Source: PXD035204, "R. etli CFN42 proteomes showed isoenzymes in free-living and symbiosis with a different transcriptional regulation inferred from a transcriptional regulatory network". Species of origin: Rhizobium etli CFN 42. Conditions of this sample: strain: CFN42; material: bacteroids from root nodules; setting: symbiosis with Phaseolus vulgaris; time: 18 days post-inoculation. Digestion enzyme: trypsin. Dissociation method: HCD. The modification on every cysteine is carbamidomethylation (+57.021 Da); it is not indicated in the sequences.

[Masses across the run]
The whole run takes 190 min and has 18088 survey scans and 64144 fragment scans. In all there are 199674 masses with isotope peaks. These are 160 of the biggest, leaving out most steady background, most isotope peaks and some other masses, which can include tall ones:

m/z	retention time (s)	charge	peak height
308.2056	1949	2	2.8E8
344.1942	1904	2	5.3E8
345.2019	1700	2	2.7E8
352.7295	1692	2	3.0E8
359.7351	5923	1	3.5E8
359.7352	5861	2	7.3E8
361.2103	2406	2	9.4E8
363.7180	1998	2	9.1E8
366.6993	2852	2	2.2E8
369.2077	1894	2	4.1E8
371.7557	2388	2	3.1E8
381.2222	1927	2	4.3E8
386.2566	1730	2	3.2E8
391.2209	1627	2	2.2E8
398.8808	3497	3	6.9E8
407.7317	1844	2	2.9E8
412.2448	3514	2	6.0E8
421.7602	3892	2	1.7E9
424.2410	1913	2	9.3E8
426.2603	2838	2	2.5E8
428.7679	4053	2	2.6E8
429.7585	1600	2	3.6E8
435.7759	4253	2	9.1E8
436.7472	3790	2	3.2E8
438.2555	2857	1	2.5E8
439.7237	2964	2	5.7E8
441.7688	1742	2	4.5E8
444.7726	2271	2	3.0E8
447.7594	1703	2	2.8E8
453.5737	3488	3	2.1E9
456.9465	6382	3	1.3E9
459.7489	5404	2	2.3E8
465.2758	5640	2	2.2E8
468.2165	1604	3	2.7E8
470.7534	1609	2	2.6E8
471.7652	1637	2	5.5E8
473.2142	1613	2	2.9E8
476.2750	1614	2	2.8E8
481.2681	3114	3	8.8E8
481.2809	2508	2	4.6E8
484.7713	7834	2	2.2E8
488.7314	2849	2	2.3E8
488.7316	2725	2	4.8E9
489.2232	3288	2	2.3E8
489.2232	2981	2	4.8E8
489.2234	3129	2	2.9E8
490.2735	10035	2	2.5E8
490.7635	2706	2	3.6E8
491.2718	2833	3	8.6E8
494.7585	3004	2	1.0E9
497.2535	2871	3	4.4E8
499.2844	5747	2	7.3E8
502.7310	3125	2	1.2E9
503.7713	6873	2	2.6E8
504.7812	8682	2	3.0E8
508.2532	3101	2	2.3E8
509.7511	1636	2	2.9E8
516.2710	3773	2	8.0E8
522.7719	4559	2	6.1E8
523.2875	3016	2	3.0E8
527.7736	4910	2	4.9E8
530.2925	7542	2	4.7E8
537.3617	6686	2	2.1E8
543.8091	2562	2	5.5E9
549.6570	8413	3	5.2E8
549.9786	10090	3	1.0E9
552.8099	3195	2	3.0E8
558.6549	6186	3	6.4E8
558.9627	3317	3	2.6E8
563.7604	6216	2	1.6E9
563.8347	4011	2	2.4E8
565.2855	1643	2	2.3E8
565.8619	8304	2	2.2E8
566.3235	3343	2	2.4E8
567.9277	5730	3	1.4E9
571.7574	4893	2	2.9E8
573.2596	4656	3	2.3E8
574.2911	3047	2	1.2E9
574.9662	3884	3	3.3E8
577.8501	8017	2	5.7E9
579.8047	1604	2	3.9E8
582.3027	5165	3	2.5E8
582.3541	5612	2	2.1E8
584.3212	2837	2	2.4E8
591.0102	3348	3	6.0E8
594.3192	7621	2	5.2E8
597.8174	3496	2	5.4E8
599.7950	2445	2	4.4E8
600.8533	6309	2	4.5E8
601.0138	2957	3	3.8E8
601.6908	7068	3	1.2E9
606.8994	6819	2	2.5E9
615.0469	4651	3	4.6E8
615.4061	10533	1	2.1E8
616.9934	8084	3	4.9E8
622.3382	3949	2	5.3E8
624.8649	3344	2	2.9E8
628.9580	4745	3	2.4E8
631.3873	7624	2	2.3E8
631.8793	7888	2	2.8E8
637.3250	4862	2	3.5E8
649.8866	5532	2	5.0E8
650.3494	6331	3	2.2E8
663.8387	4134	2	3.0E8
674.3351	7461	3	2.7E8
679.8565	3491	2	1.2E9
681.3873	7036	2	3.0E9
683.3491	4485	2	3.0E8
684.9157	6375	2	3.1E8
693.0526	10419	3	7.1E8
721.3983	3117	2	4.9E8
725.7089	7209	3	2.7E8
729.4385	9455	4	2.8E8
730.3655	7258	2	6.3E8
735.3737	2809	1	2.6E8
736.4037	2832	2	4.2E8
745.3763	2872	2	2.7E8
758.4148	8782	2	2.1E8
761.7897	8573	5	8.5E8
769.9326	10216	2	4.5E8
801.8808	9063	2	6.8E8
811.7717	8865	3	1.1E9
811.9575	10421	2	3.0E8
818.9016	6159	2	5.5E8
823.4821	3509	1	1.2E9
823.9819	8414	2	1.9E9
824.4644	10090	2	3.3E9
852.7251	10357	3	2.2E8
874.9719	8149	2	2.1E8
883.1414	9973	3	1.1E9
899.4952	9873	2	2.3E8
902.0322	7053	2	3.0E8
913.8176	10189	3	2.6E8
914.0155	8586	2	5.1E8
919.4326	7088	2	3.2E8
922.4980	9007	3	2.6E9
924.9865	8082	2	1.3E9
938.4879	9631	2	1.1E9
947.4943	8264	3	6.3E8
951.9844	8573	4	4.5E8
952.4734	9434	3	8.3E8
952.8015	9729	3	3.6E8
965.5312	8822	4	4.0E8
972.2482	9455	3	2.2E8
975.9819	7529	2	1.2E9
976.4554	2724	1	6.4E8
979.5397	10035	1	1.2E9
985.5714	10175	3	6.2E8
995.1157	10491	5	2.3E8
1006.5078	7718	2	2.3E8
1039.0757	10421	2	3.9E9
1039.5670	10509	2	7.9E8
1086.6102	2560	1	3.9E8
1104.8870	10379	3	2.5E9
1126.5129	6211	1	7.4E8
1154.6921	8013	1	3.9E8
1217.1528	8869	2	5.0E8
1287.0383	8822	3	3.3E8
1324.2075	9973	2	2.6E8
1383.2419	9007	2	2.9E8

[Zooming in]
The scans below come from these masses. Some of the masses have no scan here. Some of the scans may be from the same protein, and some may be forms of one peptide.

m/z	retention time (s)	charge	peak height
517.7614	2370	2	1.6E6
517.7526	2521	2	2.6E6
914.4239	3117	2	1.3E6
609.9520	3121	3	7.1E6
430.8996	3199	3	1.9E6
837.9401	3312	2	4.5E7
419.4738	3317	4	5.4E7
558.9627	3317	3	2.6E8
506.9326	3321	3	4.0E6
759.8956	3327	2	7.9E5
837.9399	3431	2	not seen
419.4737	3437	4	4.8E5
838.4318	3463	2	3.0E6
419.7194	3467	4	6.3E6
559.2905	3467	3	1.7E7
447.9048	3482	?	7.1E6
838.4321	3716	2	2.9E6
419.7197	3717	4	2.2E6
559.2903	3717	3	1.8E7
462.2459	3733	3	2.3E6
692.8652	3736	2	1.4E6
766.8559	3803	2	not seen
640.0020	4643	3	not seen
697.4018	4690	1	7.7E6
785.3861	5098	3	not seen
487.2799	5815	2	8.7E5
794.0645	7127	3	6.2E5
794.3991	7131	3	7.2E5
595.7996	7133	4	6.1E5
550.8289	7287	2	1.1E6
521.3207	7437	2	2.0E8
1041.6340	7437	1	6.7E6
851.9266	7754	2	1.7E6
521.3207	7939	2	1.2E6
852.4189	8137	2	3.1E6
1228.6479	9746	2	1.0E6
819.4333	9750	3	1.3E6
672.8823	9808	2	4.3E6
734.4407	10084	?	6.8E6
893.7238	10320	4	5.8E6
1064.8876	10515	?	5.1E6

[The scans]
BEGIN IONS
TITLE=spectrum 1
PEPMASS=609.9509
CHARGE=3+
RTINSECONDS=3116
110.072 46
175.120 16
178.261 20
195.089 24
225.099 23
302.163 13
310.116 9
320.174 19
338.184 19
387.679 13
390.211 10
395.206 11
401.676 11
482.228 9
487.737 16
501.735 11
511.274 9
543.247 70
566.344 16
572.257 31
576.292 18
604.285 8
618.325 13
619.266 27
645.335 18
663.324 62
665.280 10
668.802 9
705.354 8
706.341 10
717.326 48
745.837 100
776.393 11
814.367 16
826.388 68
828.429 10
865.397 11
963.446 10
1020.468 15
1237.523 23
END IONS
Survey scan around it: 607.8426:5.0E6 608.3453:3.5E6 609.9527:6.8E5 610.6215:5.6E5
Best match: ISHGPVGCGHYSWSQR
Probability correct: 0.99
Peaks accounted for:
745.837	y13(2+)
543.247	y14(3+)
826.388	y6
663.324	y5
717.326	y12(2+)
110.072	imm H
572.257	y15(3+)
619.266	y10(2+)
195.089	int(HG)
225.099	int(SH)
1237.523	y10
338.184	b3
320.174	b3-H2O
576.292	y4
175.120	y1
814.367	y14(2+)
1020.468	y8
865.397	b9
501.735	b10(2+)
395.206	b4
963.446	y7
390.211	y3
668.802	y11(2+)
482.228	y7(2+)

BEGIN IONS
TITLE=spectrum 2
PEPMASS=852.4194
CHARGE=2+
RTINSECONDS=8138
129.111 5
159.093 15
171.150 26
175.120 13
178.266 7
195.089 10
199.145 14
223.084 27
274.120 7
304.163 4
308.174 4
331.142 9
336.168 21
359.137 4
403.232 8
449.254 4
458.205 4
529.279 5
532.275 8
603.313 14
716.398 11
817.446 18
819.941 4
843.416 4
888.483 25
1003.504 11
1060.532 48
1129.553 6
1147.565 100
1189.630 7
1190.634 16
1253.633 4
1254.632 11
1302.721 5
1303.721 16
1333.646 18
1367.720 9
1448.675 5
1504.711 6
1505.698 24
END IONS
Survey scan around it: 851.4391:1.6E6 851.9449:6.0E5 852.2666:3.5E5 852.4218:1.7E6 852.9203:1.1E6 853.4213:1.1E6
Best match: VVGN[+0.9840]WSGDATLAEVER
Probability correct: 0.99
Peaks accounted for:
1147.565	y11
1060.532	y10
171.150	a2
888.483	y8
1505.698	y14
1333.646	y12
817.446	y7
159.093	imm W
603.313	y5
199.145	b2
175.120	y1
1003.504	y9
716.398	y6
331.142	int(WSG)
403.232	y3
532.275	y4
274.120	int(WS)
1129.553	y11-H2O
1448.675	y13
359.137	int(GN[+0.9840]W)
304.163	y2
843.416	precursor-H2O(2+)
458.205	int(VGN[+0.9840]W)

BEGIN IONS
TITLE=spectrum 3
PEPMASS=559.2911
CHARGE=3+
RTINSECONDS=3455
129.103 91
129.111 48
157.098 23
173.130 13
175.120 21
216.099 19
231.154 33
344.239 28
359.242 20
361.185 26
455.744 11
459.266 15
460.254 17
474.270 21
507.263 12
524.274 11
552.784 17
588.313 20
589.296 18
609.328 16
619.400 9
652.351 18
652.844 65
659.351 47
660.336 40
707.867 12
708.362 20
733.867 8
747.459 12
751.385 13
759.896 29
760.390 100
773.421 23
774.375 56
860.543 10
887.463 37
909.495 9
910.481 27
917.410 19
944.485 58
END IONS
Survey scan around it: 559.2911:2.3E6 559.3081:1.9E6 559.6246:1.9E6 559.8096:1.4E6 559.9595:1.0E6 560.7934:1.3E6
Best match: GVSQSLGHHIAN[+0.9840]DAIR
Probability correct: 0.95
Peaks accounted for:
760.390	y14(2+)
129.103	a2
652.844	y12(2+)
660.336	y6
910.481	y8
157.098	b2
773.421	y7
474.270	y4
175.120	y1
708.362	y13-NH3(2+)
359.242	y3
216.099	int(SQ)
589.296	y5
552.784	y10(2+)
609.328	y11(2+)
751.385	b15(2+)
507.263	y14(3+)
707.867	y13-H2O(2+)
455.744	y8(2+)
524.274	y9(2+)

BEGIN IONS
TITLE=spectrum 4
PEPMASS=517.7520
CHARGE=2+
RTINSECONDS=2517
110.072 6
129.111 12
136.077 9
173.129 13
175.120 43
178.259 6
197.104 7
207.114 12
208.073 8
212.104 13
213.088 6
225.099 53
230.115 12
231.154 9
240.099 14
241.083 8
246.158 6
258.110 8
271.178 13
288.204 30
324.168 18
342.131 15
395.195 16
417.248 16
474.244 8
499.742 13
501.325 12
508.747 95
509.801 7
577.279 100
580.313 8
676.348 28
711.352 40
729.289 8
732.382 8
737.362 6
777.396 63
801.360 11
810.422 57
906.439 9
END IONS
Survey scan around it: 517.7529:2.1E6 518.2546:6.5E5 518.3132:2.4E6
Best match: QETVCEIR
Probability correct: 0.99
Peaks accounted for:
577.279	y4
508.747	precursor-H2O(2+)
777.396	y6
175.120	y1
288.204	y2
676.348	y5
417.248	y3
342.131	b3-NH3
240.099	b2-H2O
271.178	y2-NH3
230.115	a2
906.439	y7
729.289	b6-H2O
241.083	b2-NH3
258.110	b2

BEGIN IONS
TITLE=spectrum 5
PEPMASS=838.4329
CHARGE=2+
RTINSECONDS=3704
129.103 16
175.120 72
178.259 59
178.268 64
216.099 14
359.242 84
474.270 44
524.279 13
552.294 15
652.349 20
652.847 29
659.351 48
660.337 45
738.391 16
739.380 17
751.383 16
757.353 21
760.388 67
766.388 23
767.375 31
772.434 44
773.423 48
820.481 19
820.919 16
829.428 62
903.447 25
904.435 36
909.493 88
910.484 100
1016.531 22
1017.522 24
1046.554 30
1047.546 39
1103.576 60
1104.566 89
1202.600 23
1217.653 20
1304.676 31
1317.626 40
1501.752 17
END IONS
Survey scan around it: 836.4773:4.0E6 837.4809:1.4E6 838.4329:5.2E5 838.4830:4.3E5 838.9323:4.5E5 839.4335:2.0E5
The same neutral mass as scan 3, in a different charge state, but 4 min later. Recurring here: that scan's y3, y4, y6, y7, y8, y9(2+), y12(2+) and y14(2+).
Best match: GVSQSLGHHIAN[+0.9840]DAIR
Probability correct: 0.98
Peaks accounted for:
910.484	y8
1104.566	y10
359.242	y3
175.120	y1
760.388	y14(2+)
829.428	precursor-H2O(2+)
773.423	y7
660.337	y6
474.270	y4
1317.626	b13
1047.546	y9
1304.676	y12
652.847	y12(2+)
903.447	b9
1202.600	b12
766.388	b8
1016.531	b10
1217.653	y11
1501.752	b15
738.391	a8
129.103	a2
751.383	b15(2+)
216.099	int(SQ)
524.279	y9(2+)

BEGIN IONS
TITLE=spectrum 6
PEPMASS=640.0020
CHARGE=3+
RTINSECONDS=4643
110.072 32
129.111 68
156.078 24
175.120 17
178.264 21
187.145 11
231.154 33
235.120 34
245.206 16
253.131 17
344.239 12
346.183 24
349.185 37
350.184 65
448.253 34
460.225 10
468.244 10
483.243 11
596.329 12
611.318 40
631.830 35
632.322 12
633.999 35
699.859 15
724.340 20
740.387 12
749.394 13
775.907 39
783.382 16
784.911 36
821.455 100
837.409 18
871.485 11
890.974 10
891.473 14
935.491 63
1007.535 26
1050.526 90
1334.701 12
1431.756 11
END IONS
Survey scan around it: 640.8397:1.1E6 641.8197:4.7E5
Best match: HPNIQSGRPWPQVAPPH
Probability correct: 0.90
Peaks accounted for:
350.184	y3
775.907	b14-H2O(2+)
784.911	b14(2+)
633.999	precursor-H2O(3+)
235.120	b2
110.072	imm H
156.078	y1
253.131	y2
699.859	b12(2+)
891.473	y16(2+) iso1
749.394	b13(2+)
740.387	b13-H2O(2+)
890.974	y16(2+)

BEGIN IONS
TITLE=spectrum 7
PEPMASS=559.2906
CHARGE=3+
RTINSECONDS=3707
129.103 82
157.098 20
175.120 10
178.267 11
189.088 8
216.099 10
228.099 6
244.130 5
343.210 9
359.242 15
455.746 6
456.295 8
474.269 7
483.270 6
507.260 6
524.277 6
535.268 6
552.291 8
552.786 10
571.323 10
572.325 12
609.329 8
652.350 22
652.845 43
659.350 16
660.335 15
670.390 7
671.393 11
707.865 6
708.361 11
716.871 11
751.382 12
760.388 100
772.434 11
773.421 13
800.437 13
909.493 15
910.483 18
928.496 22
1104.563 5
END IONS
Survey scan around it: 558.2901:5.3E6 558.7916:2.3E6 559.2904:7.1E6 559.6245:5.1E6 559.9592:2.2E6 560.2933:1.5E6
The same neutral mass as scan 5, at another charge and at about the same time. Shared peaks include scan 5's y4, y6, y7, y8, y9(2+), y10, y12(2+) and y14(2+).
Best match: GVSQSLGHHIAN[+0.9840]DAIR
Probability correct: 0.95
Peaks accounted for:
760.388	y14(2+)
129.103	a2
652.845	y12(2+)
157.098	b2
910.483	y8
660.335	y6
359.242	y3
773.421	y7
751.382	b15(2+)
708.361	y13-NH3(2+)
716.871	y13(2+)
552.786	y10(2+)
216.099	int(SQ)
175.120	y1
609.329	y11(2+)
474.269	y4
507.260	y14(3+)
455.746	y8(2+)
707.865	y13-H2O(2+)
524.277	y9(2+)
1104.563	y10
244.130	b3

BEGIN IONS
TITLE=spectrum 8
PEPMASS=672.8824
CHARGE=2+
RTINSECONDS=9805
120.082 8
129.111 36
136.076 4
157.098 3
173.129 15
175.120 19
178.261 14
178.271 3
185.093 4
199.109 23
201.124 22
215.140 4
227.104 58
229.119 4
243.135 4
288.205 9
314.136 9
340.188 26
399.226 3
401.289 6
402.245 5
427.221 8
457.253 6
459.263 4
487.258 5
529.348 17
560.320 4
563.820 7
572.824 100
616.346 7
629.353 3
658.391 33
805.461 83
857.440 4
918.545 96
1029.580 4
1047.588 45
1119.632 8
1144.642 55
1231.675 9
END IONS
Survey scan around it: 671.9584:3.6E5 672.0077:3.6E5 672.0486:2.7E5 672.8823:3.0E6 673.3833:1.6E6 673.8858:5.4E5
Best match: ISPELFEQLIR
Probability correct: 0.99
Peaks accounted for:
572.824	y9(2+)
918.545	y7
805.461	y6
227.104	int(PE)
1144.642	y9
1047.588	y8
658.391	y5
340.188	int(PEL)
199.109	int(PE-CO)
201.124	b2
175.120	y1
529.348	y4
173.129	a2
288.205	y2
1231.675	y10
314.136	int(SPE)
427.221	b4
120.082	imm F
563.820	y9-H2O(2+)
616.346	y10(2+)
401.289	y3
487.258	int(PELF)
215.140	int(EL-CO)
1029.580	y8-H2O
243.135	int(EL)
185.093	int(SP)
399.226	a4
157.098	int(SP-CO)

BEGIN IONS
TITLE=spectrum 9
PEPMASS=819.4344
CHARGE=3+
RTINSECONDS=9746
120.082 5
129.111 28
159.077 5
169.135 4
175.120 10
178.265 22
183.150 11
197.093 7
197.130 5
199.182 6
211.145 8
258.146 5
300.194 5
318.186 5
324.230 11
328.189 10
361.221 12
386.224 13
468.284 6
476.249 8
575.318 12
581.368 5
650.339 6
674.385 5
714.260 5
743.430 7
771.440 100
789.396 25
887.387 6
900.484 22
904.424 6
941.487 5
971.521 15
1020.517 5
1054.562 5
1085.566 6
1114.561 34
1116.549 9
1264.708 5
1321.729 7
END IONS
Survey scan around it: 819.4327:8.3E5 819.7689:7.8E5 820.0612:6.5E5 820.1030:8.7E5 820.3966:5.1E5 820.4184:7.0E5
Best match: TGVPILLNTSFNNNAEPVVDSVR
Probability correct: 0.99
Peaks accounted for:
771.440	y7
900.484	y8
971.521	y9
386.224	y7(2+)
575.318	y5
361.221	y3
183.150	int(PI-CO)
324.230	int(PIL)
175.120	y1
211.145	int(PI)
476.249	y4
1085.566	y10
468.284	b5
120.082	imm F
159.077	b2
197.130	int(VP)
258.146	b3
581.368	b6
674.385	y6
169.135	int(VP-CO)

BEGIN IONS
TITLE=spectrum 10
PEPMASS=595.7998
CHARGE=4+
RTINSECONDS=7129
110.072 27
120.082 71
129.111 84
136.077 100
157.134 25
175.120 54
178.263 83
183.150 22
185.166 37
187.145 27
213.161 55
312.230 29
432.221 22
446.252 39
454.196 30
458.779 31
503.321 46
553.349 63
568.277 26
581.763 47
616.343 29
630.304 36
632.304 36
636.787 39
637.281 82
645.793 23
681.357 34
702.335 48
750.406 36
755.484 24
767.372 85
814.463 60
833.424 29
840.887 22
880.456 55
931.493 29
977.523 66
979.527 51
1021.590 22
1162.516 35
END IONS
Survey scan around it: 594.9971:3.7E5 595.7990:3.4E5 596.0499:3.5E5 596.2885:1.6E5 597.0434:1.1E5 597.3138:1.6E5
Best match: IRPSVFGGYLQSDYDHLQER
Probability correct: 0.90
Peaks accounted for:
136.077	imm Y
637.281	y10-NH3(2+)
120.082	imm F
977.523	b9
553.349	b5
814.463	b8
175.120	y1
702.335	y11(2+)
581.763	y9(2+)
636.787	y10-H2O(2+)
1162.516	y9
110.072	imm H
645.793	y10(2+)
432.221	y3
840.887	y14(2+)

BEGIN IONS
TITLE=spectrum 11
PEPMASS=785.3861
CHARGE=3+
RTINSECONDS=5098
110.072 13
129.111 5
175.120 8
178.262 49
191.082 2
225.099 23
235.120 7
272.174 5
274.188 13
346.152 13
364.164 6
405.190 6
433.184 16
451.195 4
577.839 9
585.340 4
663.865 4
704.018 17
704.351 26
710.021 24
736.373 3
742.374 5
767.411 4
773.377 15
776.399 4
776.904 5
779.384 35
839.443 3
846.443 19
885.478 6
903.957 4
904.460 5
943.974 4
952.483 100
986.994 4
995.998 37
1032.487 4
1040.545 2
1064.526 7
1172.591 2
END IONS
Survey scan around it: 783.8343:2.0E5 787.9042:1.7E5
Best match: EPHSPDGTSYELRPLNASEVR
Probability correct: 0.99
Peaks accounted for:
952.483	y17(2+)
995.998	y18(2+)
779.384	precursor-H2O(3+)
710.021	y19(3+)
225.099	int(HS)
846.443	y15(2+)
433.184	b4-H2O
274.188	y2
346.152	b3-H2O
110.072	imm H
577.839	y10(2+)
175.120	y1
1064.526	y19(2+)
235.120	int(PH)
885.478	y8
364.164	b3
904.460	y16(2+) iso1
742.374	y20(3+)
903.957	y16(2+)
986.994	y18-H2O(2+)
943.974	y17-NH3(2+)
451.195	b4
767.411	y13(2+)

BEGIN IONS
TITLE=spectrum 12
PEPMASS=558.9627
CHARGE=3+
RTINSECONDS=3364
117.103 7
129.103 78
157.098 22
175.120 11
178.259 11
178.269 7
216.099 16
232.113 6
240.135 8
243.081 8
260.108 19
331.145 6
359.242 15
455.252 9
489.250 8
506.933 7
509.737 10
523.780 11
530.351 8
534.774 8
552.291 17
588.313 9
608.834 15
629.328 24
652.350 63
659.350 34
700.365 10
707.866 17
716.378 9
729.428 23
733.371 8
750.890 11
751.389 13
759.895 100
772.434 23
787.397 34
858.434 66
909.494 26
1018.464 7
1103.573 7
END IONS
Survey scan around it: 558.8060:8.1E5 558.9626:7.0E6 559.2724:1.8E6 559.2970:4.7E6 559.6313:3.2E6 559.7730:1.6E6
Relative to scan 7, the neutral mass is about 0.98 Da lighter. Shared peaks include that scan's b2, y1 and y3. Moved by the same mass, divided by the ion's charge: scan 7's b15(2+) to 750.890, y6 to 659.350, y7 to 772.434, y8 to 909.494, y8(2+) to 455.252.
Best match: GVSQSLGHHIANDAIR
Probability correct: 0.99
Peaks accounted for:
759.895	y14(2+)
129.103	a2
652.350	y12(2+)
659.350	y6
909.494	y8
629.328	b7
772.434	y7
157.098	b2
552.291	y10(2+)
707.866	y13-NH3(2+)
216.099	int(SQ)
608.834	y11(2+)
359.242	y3
751.389	y14-NH3(2+)
750.890	b15(2+)
523.780	y9(2+)
175.120	y1
716.378	y13(2+)
588.313	y5
455.252	y8(2+)
506.933	y14(3+)
1103.573	y10

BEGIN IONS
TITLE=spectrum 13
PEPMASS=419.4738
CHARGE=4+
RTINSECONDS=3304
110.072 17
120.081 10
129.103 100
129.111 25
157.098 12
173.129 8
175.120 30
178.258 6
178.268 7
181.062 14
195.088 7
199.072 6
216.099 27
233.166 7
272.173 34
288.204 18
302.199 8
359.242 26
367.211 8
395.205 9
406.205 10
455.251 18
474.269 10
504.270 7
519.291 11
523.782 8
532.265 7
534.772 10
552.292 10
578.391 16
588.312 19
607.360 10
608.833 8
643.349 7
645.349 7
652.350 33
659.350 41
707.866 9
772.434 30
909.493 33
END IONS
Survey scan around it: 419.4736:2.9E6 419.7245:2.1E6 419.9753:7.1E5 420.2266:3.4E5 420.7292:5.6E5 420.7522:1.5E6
The same neutral mass as scan 12, at another charge. Recurring here: that scan's y6, y7, y8, y8(2+), y9(2+), y10(2+), y11(2+) and y12(2+).
Best match: GVSQSLGHHIANDAIR
Probability correct: 0.99
Peaks accounted for:
129.103	a2
659.350	y6
652.350	y12(2+)
909.493	y8
772.434	y7
175.120	y1
216.099	int(SQ)
359.242	y3
588.312	y5
288.204	y2
455.251	y8(2+)
110.072	imm H
157.098	b2
552.292	y10(2+)
474.269	y4
395.205	int(SLGH)
707.866	y13-NH3(2+)
523.782	y9(2+)
608.833	y11(2+)
643.349	y12-H2O(2+)
195.088	int(GH)

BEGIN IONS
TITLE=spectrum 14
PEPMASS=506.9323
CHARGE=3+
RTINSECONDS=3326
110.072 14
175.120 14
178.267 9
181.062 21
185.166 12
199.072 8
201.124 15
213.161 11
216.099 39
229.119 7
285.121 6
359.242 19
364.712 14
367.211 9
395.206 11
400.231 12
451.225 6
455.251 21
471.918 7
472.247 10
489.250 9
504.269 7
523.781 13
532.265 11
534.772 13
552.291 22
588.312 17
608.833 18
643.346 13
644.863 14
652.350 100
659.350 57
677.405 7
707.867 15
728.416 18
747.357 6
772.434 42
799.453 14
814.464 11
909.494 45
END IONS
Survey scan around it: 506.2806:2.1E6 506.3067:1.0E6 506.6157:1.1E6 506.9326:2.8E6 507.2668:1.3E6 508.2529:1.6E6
Compared with scan 13, this peptide measures about 156.09 Da lighter. Recurring here: that scan's y6, y7, y8, y8(2+), y9(2+), y10(2+), y11(2+) and y12(2+).
Best match: SQSLGHHIANDAIR
Probability correct: 0.99
Peaks accounted for:
652.350	y12(2+)
659.350	y6
909.494	y8
772.434	y7
216.099	b2
552.291	y10(2+)
455.251	y8(2+)
359.242	y3
608.833	y11(2+)
588.312	y5
707.867	y13-NH3(2+)
201.124	int(SL)
175.120	y1
110.072	imm H
523.781	y9(2+)
643.346	y12-H2O(2+)
395.206	int(SLGH)
199.072	b2-NH3
285.121	b3-H2O
747.357	b7

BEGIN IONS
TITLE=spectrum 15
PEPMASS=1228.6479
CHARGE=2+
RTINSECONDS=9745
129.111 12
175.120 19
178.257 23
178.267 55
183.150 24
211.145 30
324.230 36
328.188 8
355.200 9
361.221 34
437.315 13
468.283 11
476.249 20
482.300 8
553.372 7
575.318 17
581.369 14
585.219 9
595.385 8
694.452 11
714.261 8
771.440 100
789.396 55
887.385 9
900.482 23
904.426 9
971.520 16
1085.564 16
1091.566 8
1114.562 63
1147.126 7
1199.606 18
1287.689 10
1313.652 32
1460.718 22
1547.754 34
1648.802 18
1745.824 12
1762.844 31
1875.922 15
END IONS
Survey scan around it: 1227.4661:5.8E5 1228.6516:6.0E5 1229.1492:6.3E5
The same neutral mass as scan 9, at another charge and at about the same time. Shared peaks include scan 9's y1, y3, y4, y5, y7, y8, y9 and y10.
Best match: TGVPILLNTSFNNNAEPVVDSVR
Probability correct: 0.99
Peaks accounted for:
771.440	y7
324.230	int(PIL)
1547.754	y14
361.221	y3
1313.652	y12
1762.844	y16
211.145	int(PI)
183.150	int(PI-CO)
900.482	y8
1460.718	y13
476.249	y4
175.120	y1
1648.802	y15
1199.606	y11
575.318	y5
971.520	y9
1085.564	y10
1875.922	y17
581.369	b6
437.315	int(PILL)
1745.824	y16-NH3
468.283	b5
694.452	b7
355.200	b4
1091.566	y20-NH3(2+)
553.372	a6

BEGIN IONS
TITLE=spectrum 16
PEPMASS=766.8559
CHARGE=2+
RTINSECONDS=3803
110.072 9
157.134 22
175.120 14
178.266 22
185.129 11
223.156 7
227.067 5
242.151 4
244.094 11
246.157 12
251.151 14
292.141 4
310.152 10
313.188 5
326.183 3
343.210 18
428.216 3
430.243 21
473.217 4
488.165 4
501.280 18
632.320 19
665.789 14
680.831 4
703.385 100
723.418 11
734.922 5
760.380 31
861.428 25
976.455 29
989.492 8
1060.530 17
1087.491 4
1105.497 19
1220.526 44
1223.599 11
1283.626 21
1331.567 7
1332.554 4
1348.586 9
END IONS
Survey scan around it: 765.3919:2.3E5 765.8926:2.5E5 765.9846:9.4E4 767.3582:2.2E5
Best match: ALQDEDTGAMASPAR
Probability correct: 0.99
Peaks accounted for:
1220.526	y12
760.380	y8
976.455	y10
861.428	y9
157.134	a2
430.243	y4
632.320	y6
1105.497	y11
343.210	y3
501.280	y5
175.120	y1
665.789	y13-H2O(2+)
246.157	y2
185.129	b2
244.094	int(QD)
1348.586	y13
1331.567	y13-NH3
313.188	b3
488.165	int(QDED)
1087.491	y11-H2O
242.151	int(LQ)
326.183	y3-NH3
428.216	b4

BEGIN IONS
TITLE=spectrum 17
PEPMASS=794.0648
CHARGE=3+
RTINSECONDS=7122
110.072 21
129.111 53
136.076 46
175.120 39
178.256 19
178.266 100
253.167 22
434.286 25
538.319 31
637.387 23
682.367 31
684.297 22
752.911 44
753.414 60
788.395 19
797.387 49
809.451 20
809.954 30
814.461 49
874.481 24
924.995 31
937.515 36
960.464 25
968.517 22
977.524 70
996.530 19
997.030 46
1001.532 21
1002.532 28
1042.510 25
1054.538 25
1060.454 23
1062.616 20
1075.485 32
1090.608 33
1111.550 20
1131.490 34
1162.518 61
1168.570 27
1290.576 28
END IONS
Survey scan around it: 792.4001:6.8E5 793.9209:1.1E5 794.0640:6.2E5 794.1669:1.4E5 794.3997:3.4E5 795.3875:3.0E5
The same neutral mass as scan 10, in a different charge state and at about the same time. Shared peaks include scan 10's b8, b9, y1 and y9.
Best match: IRPSVFGGYLQSDYDHLQER
Probability correct: 0.90
Peaks accounted for:
977.524	b9
1162.518	y9
797.387	y6
814.461	b8
136.076	imm Y
175.120	y1
1090.608	b10
1075.485	y8
682.367	y5
1290.576	y10
960.464	y7
253.167	b2-NH3
110.072	imm H
1062.616	a10
788.395	precursor-NH3(3+)

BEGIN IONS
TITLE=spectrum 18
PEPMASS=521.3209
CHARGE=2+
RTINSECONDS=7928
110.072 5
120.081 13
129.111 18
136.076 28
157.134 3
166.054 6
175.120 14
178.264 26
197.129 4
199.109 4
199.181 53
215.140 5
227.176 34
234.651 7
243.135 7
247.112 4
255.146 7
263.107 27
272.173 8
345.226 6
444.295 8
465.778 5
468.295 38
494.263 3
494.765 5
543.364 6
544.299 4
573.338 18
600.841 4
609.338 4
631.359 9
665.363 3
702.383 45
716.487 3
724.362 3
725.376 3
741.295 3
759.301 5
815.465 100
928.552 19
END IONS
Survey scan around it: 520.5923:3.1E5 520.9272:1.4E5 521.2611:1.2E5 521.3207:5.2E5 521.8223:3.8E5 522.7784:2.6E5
Best match: ILLEEVGLR
Probability correct: 0.99
Peaks accounted for:
815.465	y7
199.181	a2
702.383	y6
227.176	b2
928.552	y8
573.338	y5
175.120	y1
444.295	y4
243.135	int(LE)
345.226	y3
215.140	int(LE-CO)

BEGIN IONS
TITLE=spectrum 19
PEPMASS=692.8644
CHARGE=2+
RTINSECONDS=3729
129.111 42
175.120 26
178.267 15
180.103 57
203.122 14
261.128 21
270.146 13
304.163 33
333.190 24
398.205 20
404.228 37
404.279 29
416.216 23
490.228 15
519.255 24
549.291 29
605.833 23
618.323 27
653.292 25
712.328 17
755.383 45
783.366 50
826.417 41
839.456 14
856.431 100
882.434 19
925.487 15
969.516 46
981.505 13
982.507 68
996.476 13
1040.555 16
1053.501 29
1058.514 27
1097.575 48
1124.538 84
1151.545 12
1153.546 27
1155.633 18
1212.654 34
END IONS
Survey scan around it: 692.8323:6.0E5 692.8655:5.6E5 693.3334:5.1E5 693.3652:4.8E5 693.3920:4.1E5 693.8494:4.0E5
Best match: SSLGAITHVDGTAR
Probability correct: 0.99
Peaks accounted for:
856.431	y8
1097.575	y11
969.516	y9
755.383	y7
404.228	y4
549.291	y11(2+)
618.323	y6
175.120	y1
519.255	y5
605.833	y12(2+)
416.216	b5
398.205	b5-H2O
1040.555	y10
270.146	b3-H2O
981.505	b10

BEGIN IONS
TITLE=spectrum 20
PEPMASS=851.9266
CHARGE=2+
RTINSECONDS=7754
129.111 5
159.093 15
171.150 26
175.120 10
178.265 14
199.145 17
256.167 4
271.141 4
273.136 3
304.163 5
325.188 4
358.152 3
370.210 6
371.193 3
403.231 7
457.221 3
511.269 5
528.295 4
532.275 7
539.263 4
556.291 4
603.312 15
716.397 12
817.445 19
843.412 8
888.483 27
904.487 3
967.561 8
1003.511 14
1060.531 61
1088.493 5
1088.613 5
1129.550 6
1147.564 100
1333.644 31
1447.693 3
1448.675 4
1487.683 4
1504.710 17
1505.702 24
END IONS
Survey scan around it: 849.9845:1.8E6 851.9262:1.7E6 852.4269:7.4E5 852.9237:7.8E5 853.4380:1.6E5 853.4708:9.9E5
Compared with scan 2, the neutral mass is about 0.99 Da lighter. Shared peaks include scan 2's y5, y6, y7, y8, y9, y10, y11 and y12. Moved by the same mass: that scan's y13 to 1447.693, y14 to 1504.710.
Best match: VVGNWSGDATLAEVER
Probability correct: 0.99
Peaks accounted for:
1147.564	y11
1060.531	y10
1333.644	y12
888.483	y8
171.150	a2
1505.702	y14 iso1
817.445	y7
1504.710	y14
199.145	b2
159.093	imm W
603.312	y5
1003.511	y9
716.397	y6
175.120	y1
843.412	precursor-NH3(2+)
403.231	y3
532.275	y4
370.210	b4
1129.550	y11-H2O
304.163	y2
271.141	int(VGN)
1487.683	y14-NH3
256.167	b3
556.291	b5
539.263	b5-NH3
528.295	a5
457.221	int(VGNW)
358.152	int(GNW)
1447.693	y13

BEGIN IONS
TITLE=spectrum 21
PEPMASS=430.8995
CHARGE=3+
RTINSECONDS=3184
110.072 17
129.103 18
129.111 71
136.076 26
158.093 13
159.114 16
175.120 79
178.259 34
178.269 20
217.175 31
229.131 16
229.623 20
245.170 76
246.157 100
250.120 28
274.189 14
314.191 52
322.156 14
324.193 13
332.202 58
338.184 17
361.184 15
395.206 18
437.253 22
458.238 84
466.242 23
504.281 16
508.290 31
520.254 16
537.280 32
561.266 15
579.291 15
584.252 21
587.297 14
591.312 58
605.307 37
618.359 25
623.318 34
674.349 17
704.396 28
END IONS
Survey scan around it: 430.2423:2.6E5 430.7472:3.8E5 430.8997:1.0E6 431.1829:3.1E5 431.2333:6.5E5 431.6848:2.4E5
Best match: LSHPSTPIPDAR
Probability correct: 0.99
Peaks accounted for:
246.157	y2
458.238	y4
175.120	y1
605.307	b6-H2O
623.318	b6
537.280	y10-NH3(2+)
229.623	y4(2+)
110.072	imm H
338.184	b3
229.131	y2-NH3
361.184	y3
158.093	y1-NH3

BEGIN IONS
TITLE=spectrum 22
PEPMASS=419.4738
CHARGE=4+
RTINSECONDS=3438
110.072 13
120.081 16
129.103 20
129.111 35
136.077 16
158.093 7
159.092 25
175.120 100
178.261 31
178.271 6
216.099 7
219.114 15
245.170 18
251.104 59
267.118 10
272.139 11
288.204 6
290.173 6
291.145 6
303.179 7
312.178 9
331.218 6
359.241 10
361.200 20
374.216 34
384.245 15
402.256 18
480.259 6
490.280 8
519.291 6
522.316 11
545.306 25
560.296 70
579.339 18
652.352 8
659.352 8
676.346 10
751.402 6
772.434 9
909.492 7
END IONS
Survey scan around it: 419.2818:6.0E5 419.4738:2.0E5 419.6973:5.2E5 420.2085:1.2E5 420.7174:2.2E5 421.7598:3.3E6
Same precursor as scan 13, but 2 min later. The peaks in common include that scan's y1, y2, y3, y6, y7, y8 and y12(2+).
Best match: GVSQSLGHHIANDAIR
Probability correct: 0.90
Peaks accounted for:
175.120	y1
129.103	a2
110.072	imm H
359.241	y3
772.434	y7
659.352	y6
652.352	y12(2+)
158.093	y1-NH3
909.492	y8
288.204	y2

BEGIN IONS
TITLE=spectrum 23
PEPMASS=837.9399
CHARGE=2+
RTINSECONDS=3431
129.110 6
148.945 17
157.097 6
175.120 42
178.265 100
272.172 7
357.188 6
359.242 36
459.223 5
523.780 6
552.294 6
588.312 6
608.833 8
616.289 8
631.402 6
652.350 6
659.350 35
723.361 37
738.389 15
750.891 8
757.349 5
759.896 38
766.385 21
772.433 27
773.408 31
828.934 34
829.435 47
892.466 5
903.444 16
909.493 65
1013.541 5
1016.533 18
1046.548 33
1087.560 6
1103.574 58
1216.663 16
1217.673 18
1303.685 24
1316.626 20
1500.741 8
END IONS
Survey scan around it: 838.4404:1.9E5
The same neutral mass as scan 13, at another charge, but 2 min later. The peaks in common include that scan's y5, y6, y7, y8, y9(2+), y10(2+), y11(2+) and y12(2+).
Best match: GVSQSLGHHIANDAIR
Probability correct: 0.99
Peaks accounted for:
909.493	y8
1103.574	y10
829.435	precursor-NH3(2+)
175.120	y1
759.896	y14(2+)
359.242	y3
659.350	y6
828.934	precursor-H2O(2+)
1046.548	y9
772.433	y7
1303.685	y12
766.385	b8
1316.626	b13
1217.673	y11 iso1
1016.533	b10
903.444	b9
1216.663	y11
738.389	a8
1500.741	b15
608.833	y11(2+)
750.891	b15(2+)
1087.560	b11
523.780	y9(2+)
652.350	y12(2+)
588.312	y5
157.097	b2
552.294	y10(2+)
892.466	y8-NH3
459.223	b5

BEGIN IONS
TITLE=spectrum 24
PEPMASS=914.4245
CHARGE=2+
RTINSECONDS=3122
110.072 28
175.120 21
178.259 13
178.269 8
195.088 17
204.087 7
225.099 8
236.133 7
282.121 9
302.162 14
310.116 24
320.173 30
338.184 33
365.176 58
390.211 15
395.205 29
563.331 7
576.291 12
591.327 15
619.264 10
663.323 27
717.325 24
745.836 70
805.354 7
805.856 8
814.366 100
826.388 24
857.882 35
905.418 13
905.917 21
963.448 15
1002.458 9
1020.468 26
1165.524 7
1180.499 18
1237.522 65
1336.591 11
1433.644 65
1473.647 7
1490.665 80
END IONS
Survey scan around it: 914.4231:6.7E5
The same neutral mass as scan 1, at another charge and at about the same time. The peaks in common include scan 1's y6, y7, y8, y10, y10(2+), y12(2+), y13(2+) and y14(2+).
Best match: ISHGPVGCGHYSWSQR
Probability correct: 0.99
Peaks accounted for:
814.366	y14(2+)
1490.665	y13
745.836	y13(2+)
1433.644	y12
1237.522	y10
857.882	y15(2+)
338.184	b3
320.173	b3-H2O
395.205	b4
110.072	imm H
663.323	y5
1020.468	y8
717.325	y12(2+)
826.388	y6
175.120	y1
905.917	precursor-NH3(2+)
1180.499	y9
195.088	int(HG)
390.211	y3
963.448	y7
591.327	b6
905.418	precursor-H2O(2+)
576.291	y4
1336.591	y11
619.264	y10(2+)
1002.458	b10
282.121	int(SHG)
805.856	y14-NH3(2+)
225.099	int(SH)
1473.647	y13-NH3
1165.524	b11
563.331	a6
805.354	y14-H2O(2+)

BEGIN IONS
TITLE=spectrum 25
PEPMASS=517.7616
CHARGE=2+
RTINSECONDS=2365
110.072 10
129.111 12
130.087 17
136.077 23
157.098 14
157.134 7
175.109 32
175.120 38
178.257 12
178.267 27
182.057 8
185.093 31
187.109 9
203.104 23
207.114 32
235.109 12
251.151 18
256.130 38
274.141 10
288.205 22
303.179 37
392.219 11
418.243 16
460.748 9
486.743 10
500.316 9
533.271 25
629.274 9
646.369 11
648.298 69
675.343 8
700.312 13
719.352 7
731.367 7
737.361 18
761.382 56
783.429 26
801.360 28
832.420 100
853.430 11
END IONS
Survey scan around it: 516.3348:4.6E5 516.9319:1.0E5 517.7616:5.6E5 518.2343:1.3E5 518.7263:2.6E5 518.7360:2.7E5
Best match: TTALDDTAAR
Probability correct: 0.99
Peaks accounted for:
832.420	y8
648.298	y6
761.382	y7
175.120	y1
256.130	b3-H2O
175.109	a2
185.093	b2-H2O
533.271	y5
203.104	b2
418.243	y4
700.312	b7-H2O
274.141	b3

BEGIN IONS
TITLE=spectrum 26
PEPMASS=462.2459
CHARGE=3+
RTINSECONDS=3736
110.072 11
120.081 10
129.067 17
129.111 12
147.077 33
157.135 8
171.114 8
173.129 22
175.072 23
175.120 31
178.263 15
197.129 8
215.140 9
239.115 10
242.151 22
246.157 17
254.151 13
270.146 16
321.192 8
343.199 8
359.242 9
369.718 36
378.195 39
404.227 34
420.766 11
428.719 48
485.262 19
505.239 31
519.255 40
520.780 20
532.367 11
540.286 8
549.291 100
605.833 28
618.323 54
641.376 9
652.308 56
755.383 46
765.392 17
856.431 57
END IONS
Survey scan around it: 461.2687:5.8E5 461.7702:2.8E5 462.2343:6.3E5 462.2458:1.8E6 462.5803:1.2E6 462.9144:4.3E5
The same neutral mass as scan 19, in a different charge state and at about the same time. Shared peaks include that scan's y1, y4, y5, y6, y7, y8, y11(2+) and y12(2+).
Best match: SSLGAITHVDGTAR
Probability correct: 0.99
Peaks accounted for:
549.291	y11(2+)
856.431	y8
618.323	y6
428.719	y8(2+)
755.383	y7
519.255	y5
378.195	y7(2+)
404.227	y4
147.077	a2
175.120	y1
605.833	y12(2+)
175.072	b2
242.151	int(LGA)
520.780	y10(2+)
485.262	y9(2+)
129.067	int(GA)
246.157	y2
270.146	b3-H2O
110.072	imm H
239.115	int(TH)
215.140	int(IT)
343.199	int(GAIT)
171.114	int(LG)
540.286	y11-H2O(2+)
197.129	int(IT-H2O)

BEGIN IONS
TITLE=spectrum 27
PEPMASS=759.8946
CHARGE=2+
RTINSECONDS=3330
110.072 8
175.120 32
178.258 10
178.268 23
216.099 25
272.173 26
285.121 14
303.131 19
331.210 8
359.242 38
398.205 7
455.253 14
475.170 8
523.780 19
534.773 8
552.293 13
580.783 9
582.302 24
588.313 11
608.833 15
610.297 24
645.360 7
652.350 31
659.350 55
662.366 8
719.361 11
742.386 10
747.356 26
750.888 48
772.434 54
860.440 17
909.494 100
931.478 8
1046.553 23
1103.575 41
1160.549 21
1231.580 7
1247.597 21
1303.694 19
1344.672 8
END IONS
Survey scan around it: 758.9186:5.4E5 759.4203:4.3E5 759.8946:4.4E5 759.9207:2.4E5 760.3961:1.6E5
The same neutral mass as scan 14, in a different charge state and at about the same time. The peaks in common include that scan's y6, y7, y8, y8(2+), y9(2+), y10(2+), y11(2+) and y12(2+).
Best match: SQSLGHHIANDAIR
Probability correct: 0.99
Peaks accounted for:
909.494	y8
659.350	y6
772.434	y7
750.888	precursor-H2O(2+)
1103.575	y10
359.242	y3
175.120	y1
652.350	y12(2+)
747.356	b7
216.099	b2
610.297	b6
582.302	a6
1046.553	y9
1160.549	b11
523.780	y9(2+)
303.131	b3
1303.694	y12
860.440	b8
608.833	y11(2+)
455.253	y8(2+)
285.121	b3-H2O
552.293	y10(2+)
588.313	y5
719.361	a7
580.783	b11(2+)
931.478	b9
110.072	imm H
1344.672	b13
1231.580	b12
398.205	b4-H2O

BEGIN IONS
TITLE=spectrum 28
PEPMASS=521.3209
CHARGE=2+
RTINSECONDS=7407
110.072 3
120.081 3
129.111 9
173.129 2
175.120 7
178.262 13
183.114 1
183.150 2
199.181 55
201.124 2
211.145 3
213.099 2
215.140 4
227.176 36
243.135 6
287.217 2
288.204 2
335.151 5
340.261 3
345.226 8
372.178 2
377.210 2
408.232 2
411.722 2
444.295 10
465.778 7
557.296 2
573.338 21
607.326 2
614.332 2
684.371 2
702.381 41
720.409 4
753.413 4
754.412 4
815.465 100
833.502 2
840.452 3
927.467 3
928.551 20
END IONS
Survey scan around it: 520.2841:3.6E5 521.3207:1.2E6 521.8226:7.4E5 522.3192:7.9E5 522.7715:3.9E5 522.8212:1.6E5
Same precursor as scan 18, but 9 min earlier. Shared peaks include scan 18's b2, y1, y3, y4, y5, y6, y7 and y8.
Best match: ILLEEVGLR
Probability correct: 0.99
Peaks accounted for:
815.465	y7
199.181	a2
702.381	y6
227.176	b2
573.338	y5
928.551	y8
444.295	y4
345.226	y3
175.120	y1
243.135	int(LE)
215.140	int(LE-CO)
340.261	b3
372.178	int(LEE)
408.232	y7(2+)
684.371	y6-H2O
288.204	y2

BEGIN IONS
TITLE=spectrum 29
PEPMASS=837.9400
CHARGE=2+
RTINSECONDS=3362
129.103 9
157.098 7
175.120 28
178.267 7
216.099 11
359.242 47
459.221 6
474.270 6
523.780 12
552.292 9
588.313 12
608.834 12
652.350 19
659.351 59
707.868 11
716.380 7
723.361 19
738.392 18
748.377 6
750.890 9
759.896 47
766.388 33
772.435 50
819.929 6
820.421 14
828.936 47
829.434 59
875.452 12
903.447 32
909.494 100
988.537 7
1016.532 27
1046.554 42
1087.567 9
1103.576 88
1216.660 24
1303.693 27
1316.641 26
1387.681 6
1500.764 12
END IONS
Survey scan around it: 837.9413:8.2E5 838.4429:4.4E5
The same precursor as scan 23. Shared peaks include that scan's y9(2+), y10, y10(2+), y11, y11(2+), y12, y12(2+) and y14(2+).
Best match: GVSQSLGHHIANDAIR
Probability correct: 0.99
Peaks accounted for:
909.494	y8
1103.576	y10
659.351	y6
829.434	precursor-NH3(2+)
772.435	y7
359.242	y3
759.896	y14(2+)
828.936	precursor-H2O(2+)
1046.554	y9
766.388	b8
903.447	b9
175.120	y1
1016.532	b10
1303.693	y12
1316.641	b13
1216.660	y11
652.350	y12(2+)
738.392	a8
608.834	y11(2+)
588.313	y5
1500.764	b15
523.780	y9(2+)
875.452	a9
216.099	int(SQ)
707.868	y13-NH3(2+)
1087.567	b11
552.292	y10(2+)
129.103	a2
750.890	b15(2+)
716.380	y13(2+)
157.098	b2
988.537	a10
474.270	y4
459.221	b5
748.377	b8-H2O
1387.681	b14

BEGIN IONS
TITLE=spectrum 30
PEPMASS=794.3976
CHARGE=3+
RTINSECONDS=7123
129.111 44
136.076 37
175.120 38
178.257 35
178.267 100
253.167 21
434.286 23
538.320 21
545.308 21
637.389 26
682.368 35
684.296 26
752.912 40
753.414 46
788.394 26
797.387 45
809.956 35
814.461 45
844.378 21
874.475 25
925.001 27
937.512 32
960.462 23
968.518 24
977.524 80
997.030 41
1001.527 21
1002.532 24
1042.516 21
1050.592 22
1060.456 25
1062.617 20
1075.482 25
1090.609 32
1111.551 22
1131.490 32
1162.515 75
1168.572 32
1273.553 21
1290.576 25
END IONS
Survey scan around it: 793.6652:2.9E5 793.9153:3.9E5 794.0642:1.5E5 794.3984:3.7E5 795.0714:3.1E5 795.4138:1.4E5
Best match: IRPSVFGGYLQSDYDHLQER isolated at M+1
Probability correct: 0.99
Peaks accounted for:
977.524	b9
1162.515	y9
814.461	b8
797.387	y6
175.120	y1
136.076	imm Y
682.368	y5
1090.609	b10
788.394	precursor-NH3(3+)
1290.576	y10
1075.482	y8
960.462	y7
1273.553	y10-NH3
253.167	b2-NH3
545.308	y4
1062.617	a10

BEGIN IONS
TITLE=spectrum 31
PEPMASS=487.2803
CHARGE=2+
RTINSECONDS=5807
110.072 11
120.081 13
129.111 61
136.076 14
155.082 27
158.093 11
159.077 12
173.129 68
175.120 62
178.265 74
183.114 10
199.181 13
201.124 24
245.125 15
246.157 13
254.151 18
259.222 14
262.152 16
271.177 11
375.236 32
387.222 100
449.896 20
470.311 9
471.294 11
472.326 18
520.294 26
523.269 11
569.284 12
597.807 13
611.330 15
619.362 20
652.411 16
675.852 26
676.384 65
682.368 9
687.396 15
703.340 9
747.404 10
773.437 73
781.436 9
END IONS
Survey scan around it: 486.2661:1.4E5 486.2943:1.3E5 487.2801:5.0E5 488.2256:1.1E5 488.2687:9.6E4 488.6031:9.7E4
Best match: SIPGVMTIR
Probability correct: 0.99
Peaks accounted for:
387.222	y7(2+)
773.437	y7
173.129	a2
676.384	y6
175.120	y1
155.082	int(PG)
520.294	y4
201.124	b2
619.362	y5
254.151	int(PGV)
158.093	y1-NH3
271.177	y2-NH3
183.114	b2-H2O
781.436	b8-H2O

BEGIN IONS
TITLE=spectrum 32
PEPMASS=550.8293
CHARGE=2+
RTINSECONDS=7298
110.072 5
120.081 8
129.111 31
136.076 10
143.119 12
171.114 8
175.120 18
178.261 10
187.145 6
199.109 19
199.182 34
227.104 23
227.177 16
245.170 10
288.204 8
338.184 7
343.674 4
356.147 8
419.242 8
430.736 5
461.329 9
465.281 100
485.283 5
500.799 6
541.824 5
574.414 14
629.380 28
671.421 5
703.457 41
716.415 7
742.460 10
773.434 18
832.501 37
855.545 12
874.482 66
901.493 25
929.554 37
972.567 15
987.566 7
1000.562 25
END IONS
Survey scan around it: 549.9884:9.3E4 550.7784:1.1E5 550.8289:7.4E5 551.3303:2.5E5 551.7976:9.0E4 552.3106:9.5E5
Best match: ILTGSPLPFR
Probability correct: 0.99
Peaks accounted for:
874.482	y8
199.182	a2
629.380	y5
773.434	y7
175.120	y1
227.177	b2
419.242	y3
120.081	imm F
716.415	y6
987.566	y9
485.283	y9-H2O(2+)
541.824	precursor-H2O(2+)

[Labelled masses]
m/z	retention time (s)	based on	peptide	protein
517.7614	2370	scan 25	TTALDDTAAR	NACHT C-terminal Alpha/Beta 2 domain-containing protein (Q8KKT7)
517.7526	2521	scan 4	QETVCEIR	Carbamoyltransferase protein (Q8KIP0)
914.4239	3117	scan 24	ISHGPVGCGHYSWSQR	Nitrogenase protein alpha chain (Q8KIP2)
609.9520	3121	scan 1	ISHGPVGCGHYSWSQR	Nitrogenase protein alpha chain (Q8KIP2)
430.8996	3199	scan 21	LSHPSTPIPDAR	Carbamoyltransferase protein (Q8KIP0)
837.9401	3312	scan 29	GVSQSLGHHIANDAIR	Nitrogenase protein alpha chain (Q8KIP2)
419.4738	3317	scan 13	GVSQSLGHHIANDAIR	Nitrogenase protein alpha chain (Q8KIP2)
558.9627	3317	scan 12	GVSQSLGHHIANDAIR	Nitrogenase protein alpha chain (Q8KIP2)
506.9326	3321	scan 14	SQSLGHHIANDAIR	Nitrogenase protein alpha chain (Q8KIP2)
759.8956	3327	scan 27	SQSLGHHIANDAIR	Nitrogenase protein alpha chain (Q8KIP2)
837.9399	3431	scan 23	GVSQSLGHHIANDAIR	Nitrogenase protein alpha chain (Q8KIP2)
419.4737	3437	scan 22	GVSQSLGHHIANDAIR	Nitrogenase protein alpha chain (Q8KIP2)
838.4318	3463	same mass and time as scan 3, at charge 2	GVSQSLGHHIAN[+0.9840]DAIR	Nitrogenase protein alpha chain (Q8KIP2)
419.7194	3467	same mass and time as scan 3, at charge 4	GVSQSLGHHIAN[+0.9840]DAIR	Nitrogenase protein alpha chain (Q8KIP2)
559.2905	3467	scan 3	GVSQSLGHHIAN[+0.9840]DAIR	Nitrogenase protein alpha chain (Q8KIP2)
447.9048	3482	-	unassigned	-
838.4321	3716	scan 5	GVSQSLGHHIAN[+0.9840]DAIR	Nitrogenase protein alpha chain (Q8KIP2)
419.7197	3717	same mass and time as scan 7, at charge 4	GVSQSLGHHIAN[+0.9840]DAIR	Nitrogenase protein alpha chain (Q8KIP2)
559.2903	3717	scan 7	GVSQSLGHHIAN[+0.9840]DAIR	Nitrogenase protein alpha chain (Q8KIP2)
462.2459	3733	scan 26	SSLGAITHVDGTAR	Carbamoyltransferase protein (Q8KIP0)
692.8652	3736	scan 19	SSLGAITHVDGTAR	Carbamoyltransferase protein (Q8KIP0)
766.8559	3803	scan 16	ALQDEDTGAMASPAR	NACHT C-terminal Alpha/Beta 2 domain-containing protein (Q8KKT7)
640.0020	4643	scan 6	HPNIQSGRPWPQVAPPH	NACHT C-terminal Alpha/Beta 2 domain-containing protein (Q8KKT7)
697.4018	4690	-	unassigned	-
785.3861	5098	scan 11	EPHSPDGTSYELRPLNASEVR	NACHT C-terminal Alpha/Beta 2 domain-containing protein (Q8KKT7)
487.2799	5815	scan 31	SIPGVMTIR	Nitrogenase protein alpha chain (Q8KIP2)
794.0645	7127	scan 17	IRPSVFGGYLQSDYDHLQER	NACHT C-terminal Alpha/Beta 2 domain-containing protein (Q8KKT7)
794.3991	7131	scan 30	IRPSVFGGYLQSDYDHLQER isolated at M+1	NACHT C-terminal Alpha/Beta 2 domain-containing protein (Q8KKT7)
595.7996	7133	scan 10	IRPSVFGGYLQSDYDHLQER	NACHT C-terminal Alpha/Beta 2 domain-containing protein (Q8KKT7)
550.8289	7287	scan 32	ILTGSPLPFR	NACHT C-terminal Alpha/Beta 2 domain-containing protein (Q8KKT7)
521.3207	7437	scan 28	ILLEEVGLR	Nitrogenase protein alpha chain (Q8KIP2)
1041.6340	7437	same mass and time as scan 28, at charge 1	ILLEEVGLR	Nitrogenase protein alpha chain (Q8KIP2)
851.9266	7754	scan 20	VVGNWSGDATLAEVER	Nitrogenase protein alpha chain (Q8KIP2)
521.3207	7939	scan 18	ILLEEVGLR	Nitrogenase protein alpha chain (Q8KIP2)
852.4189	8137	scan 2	VVGN[+0.9840]WSGDATLAEVER	Nitrogenase protein alpha chain (Q8KIP2)
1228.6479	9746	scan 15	TGVPILLNTSFNNNAEPVVDSVR	Carbamoyltransferase protein (Q8KIP0)
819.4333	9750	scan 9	TGVPILLNTSFNNNAEPVVDSVR	Carbamoyltransferase protein (Q8KIP0)
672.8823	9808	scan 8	ISPELFEQLIR	Carbamoyltransferase protein (Q8KIP0)
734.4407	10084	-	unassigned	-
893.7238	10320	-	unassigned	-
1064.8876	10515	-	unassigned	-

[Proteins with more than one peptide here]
- Scans 1, 2, 3, 5, 7, 12, 13, 14, 18, 20, 22, 23, 24, 27, 28, 29 and 31: 6 peptides of Nitrogenase protein alpha chain (RHE_PD00307, Q8KIP2). These scans cover residues 58-66, 87-102, 194-209 and 244-268 of its 496 residues.
- Scans 4, 8, 9, 15, 19, 21 and 26: 5 peptides of Carbamoyltransferase protein (RHE_PD00268, Q8KIP0). These scans cover residues 96-107, 480-493, 516-538, 594-601 and 612-622 of its 685 residues.
- Scans 6, 10, 11, 16, 17, 25, 30 and 32: 6 peptides of NACHT C-terminal Alpha/Beta 2 domain-containing protein (RHE_PD00010, Q8KKT7). These scans cover residues 450-459, 654-673, 758-772, 828-837, 1394-1414 and 1455-1471 of its 1471 residues.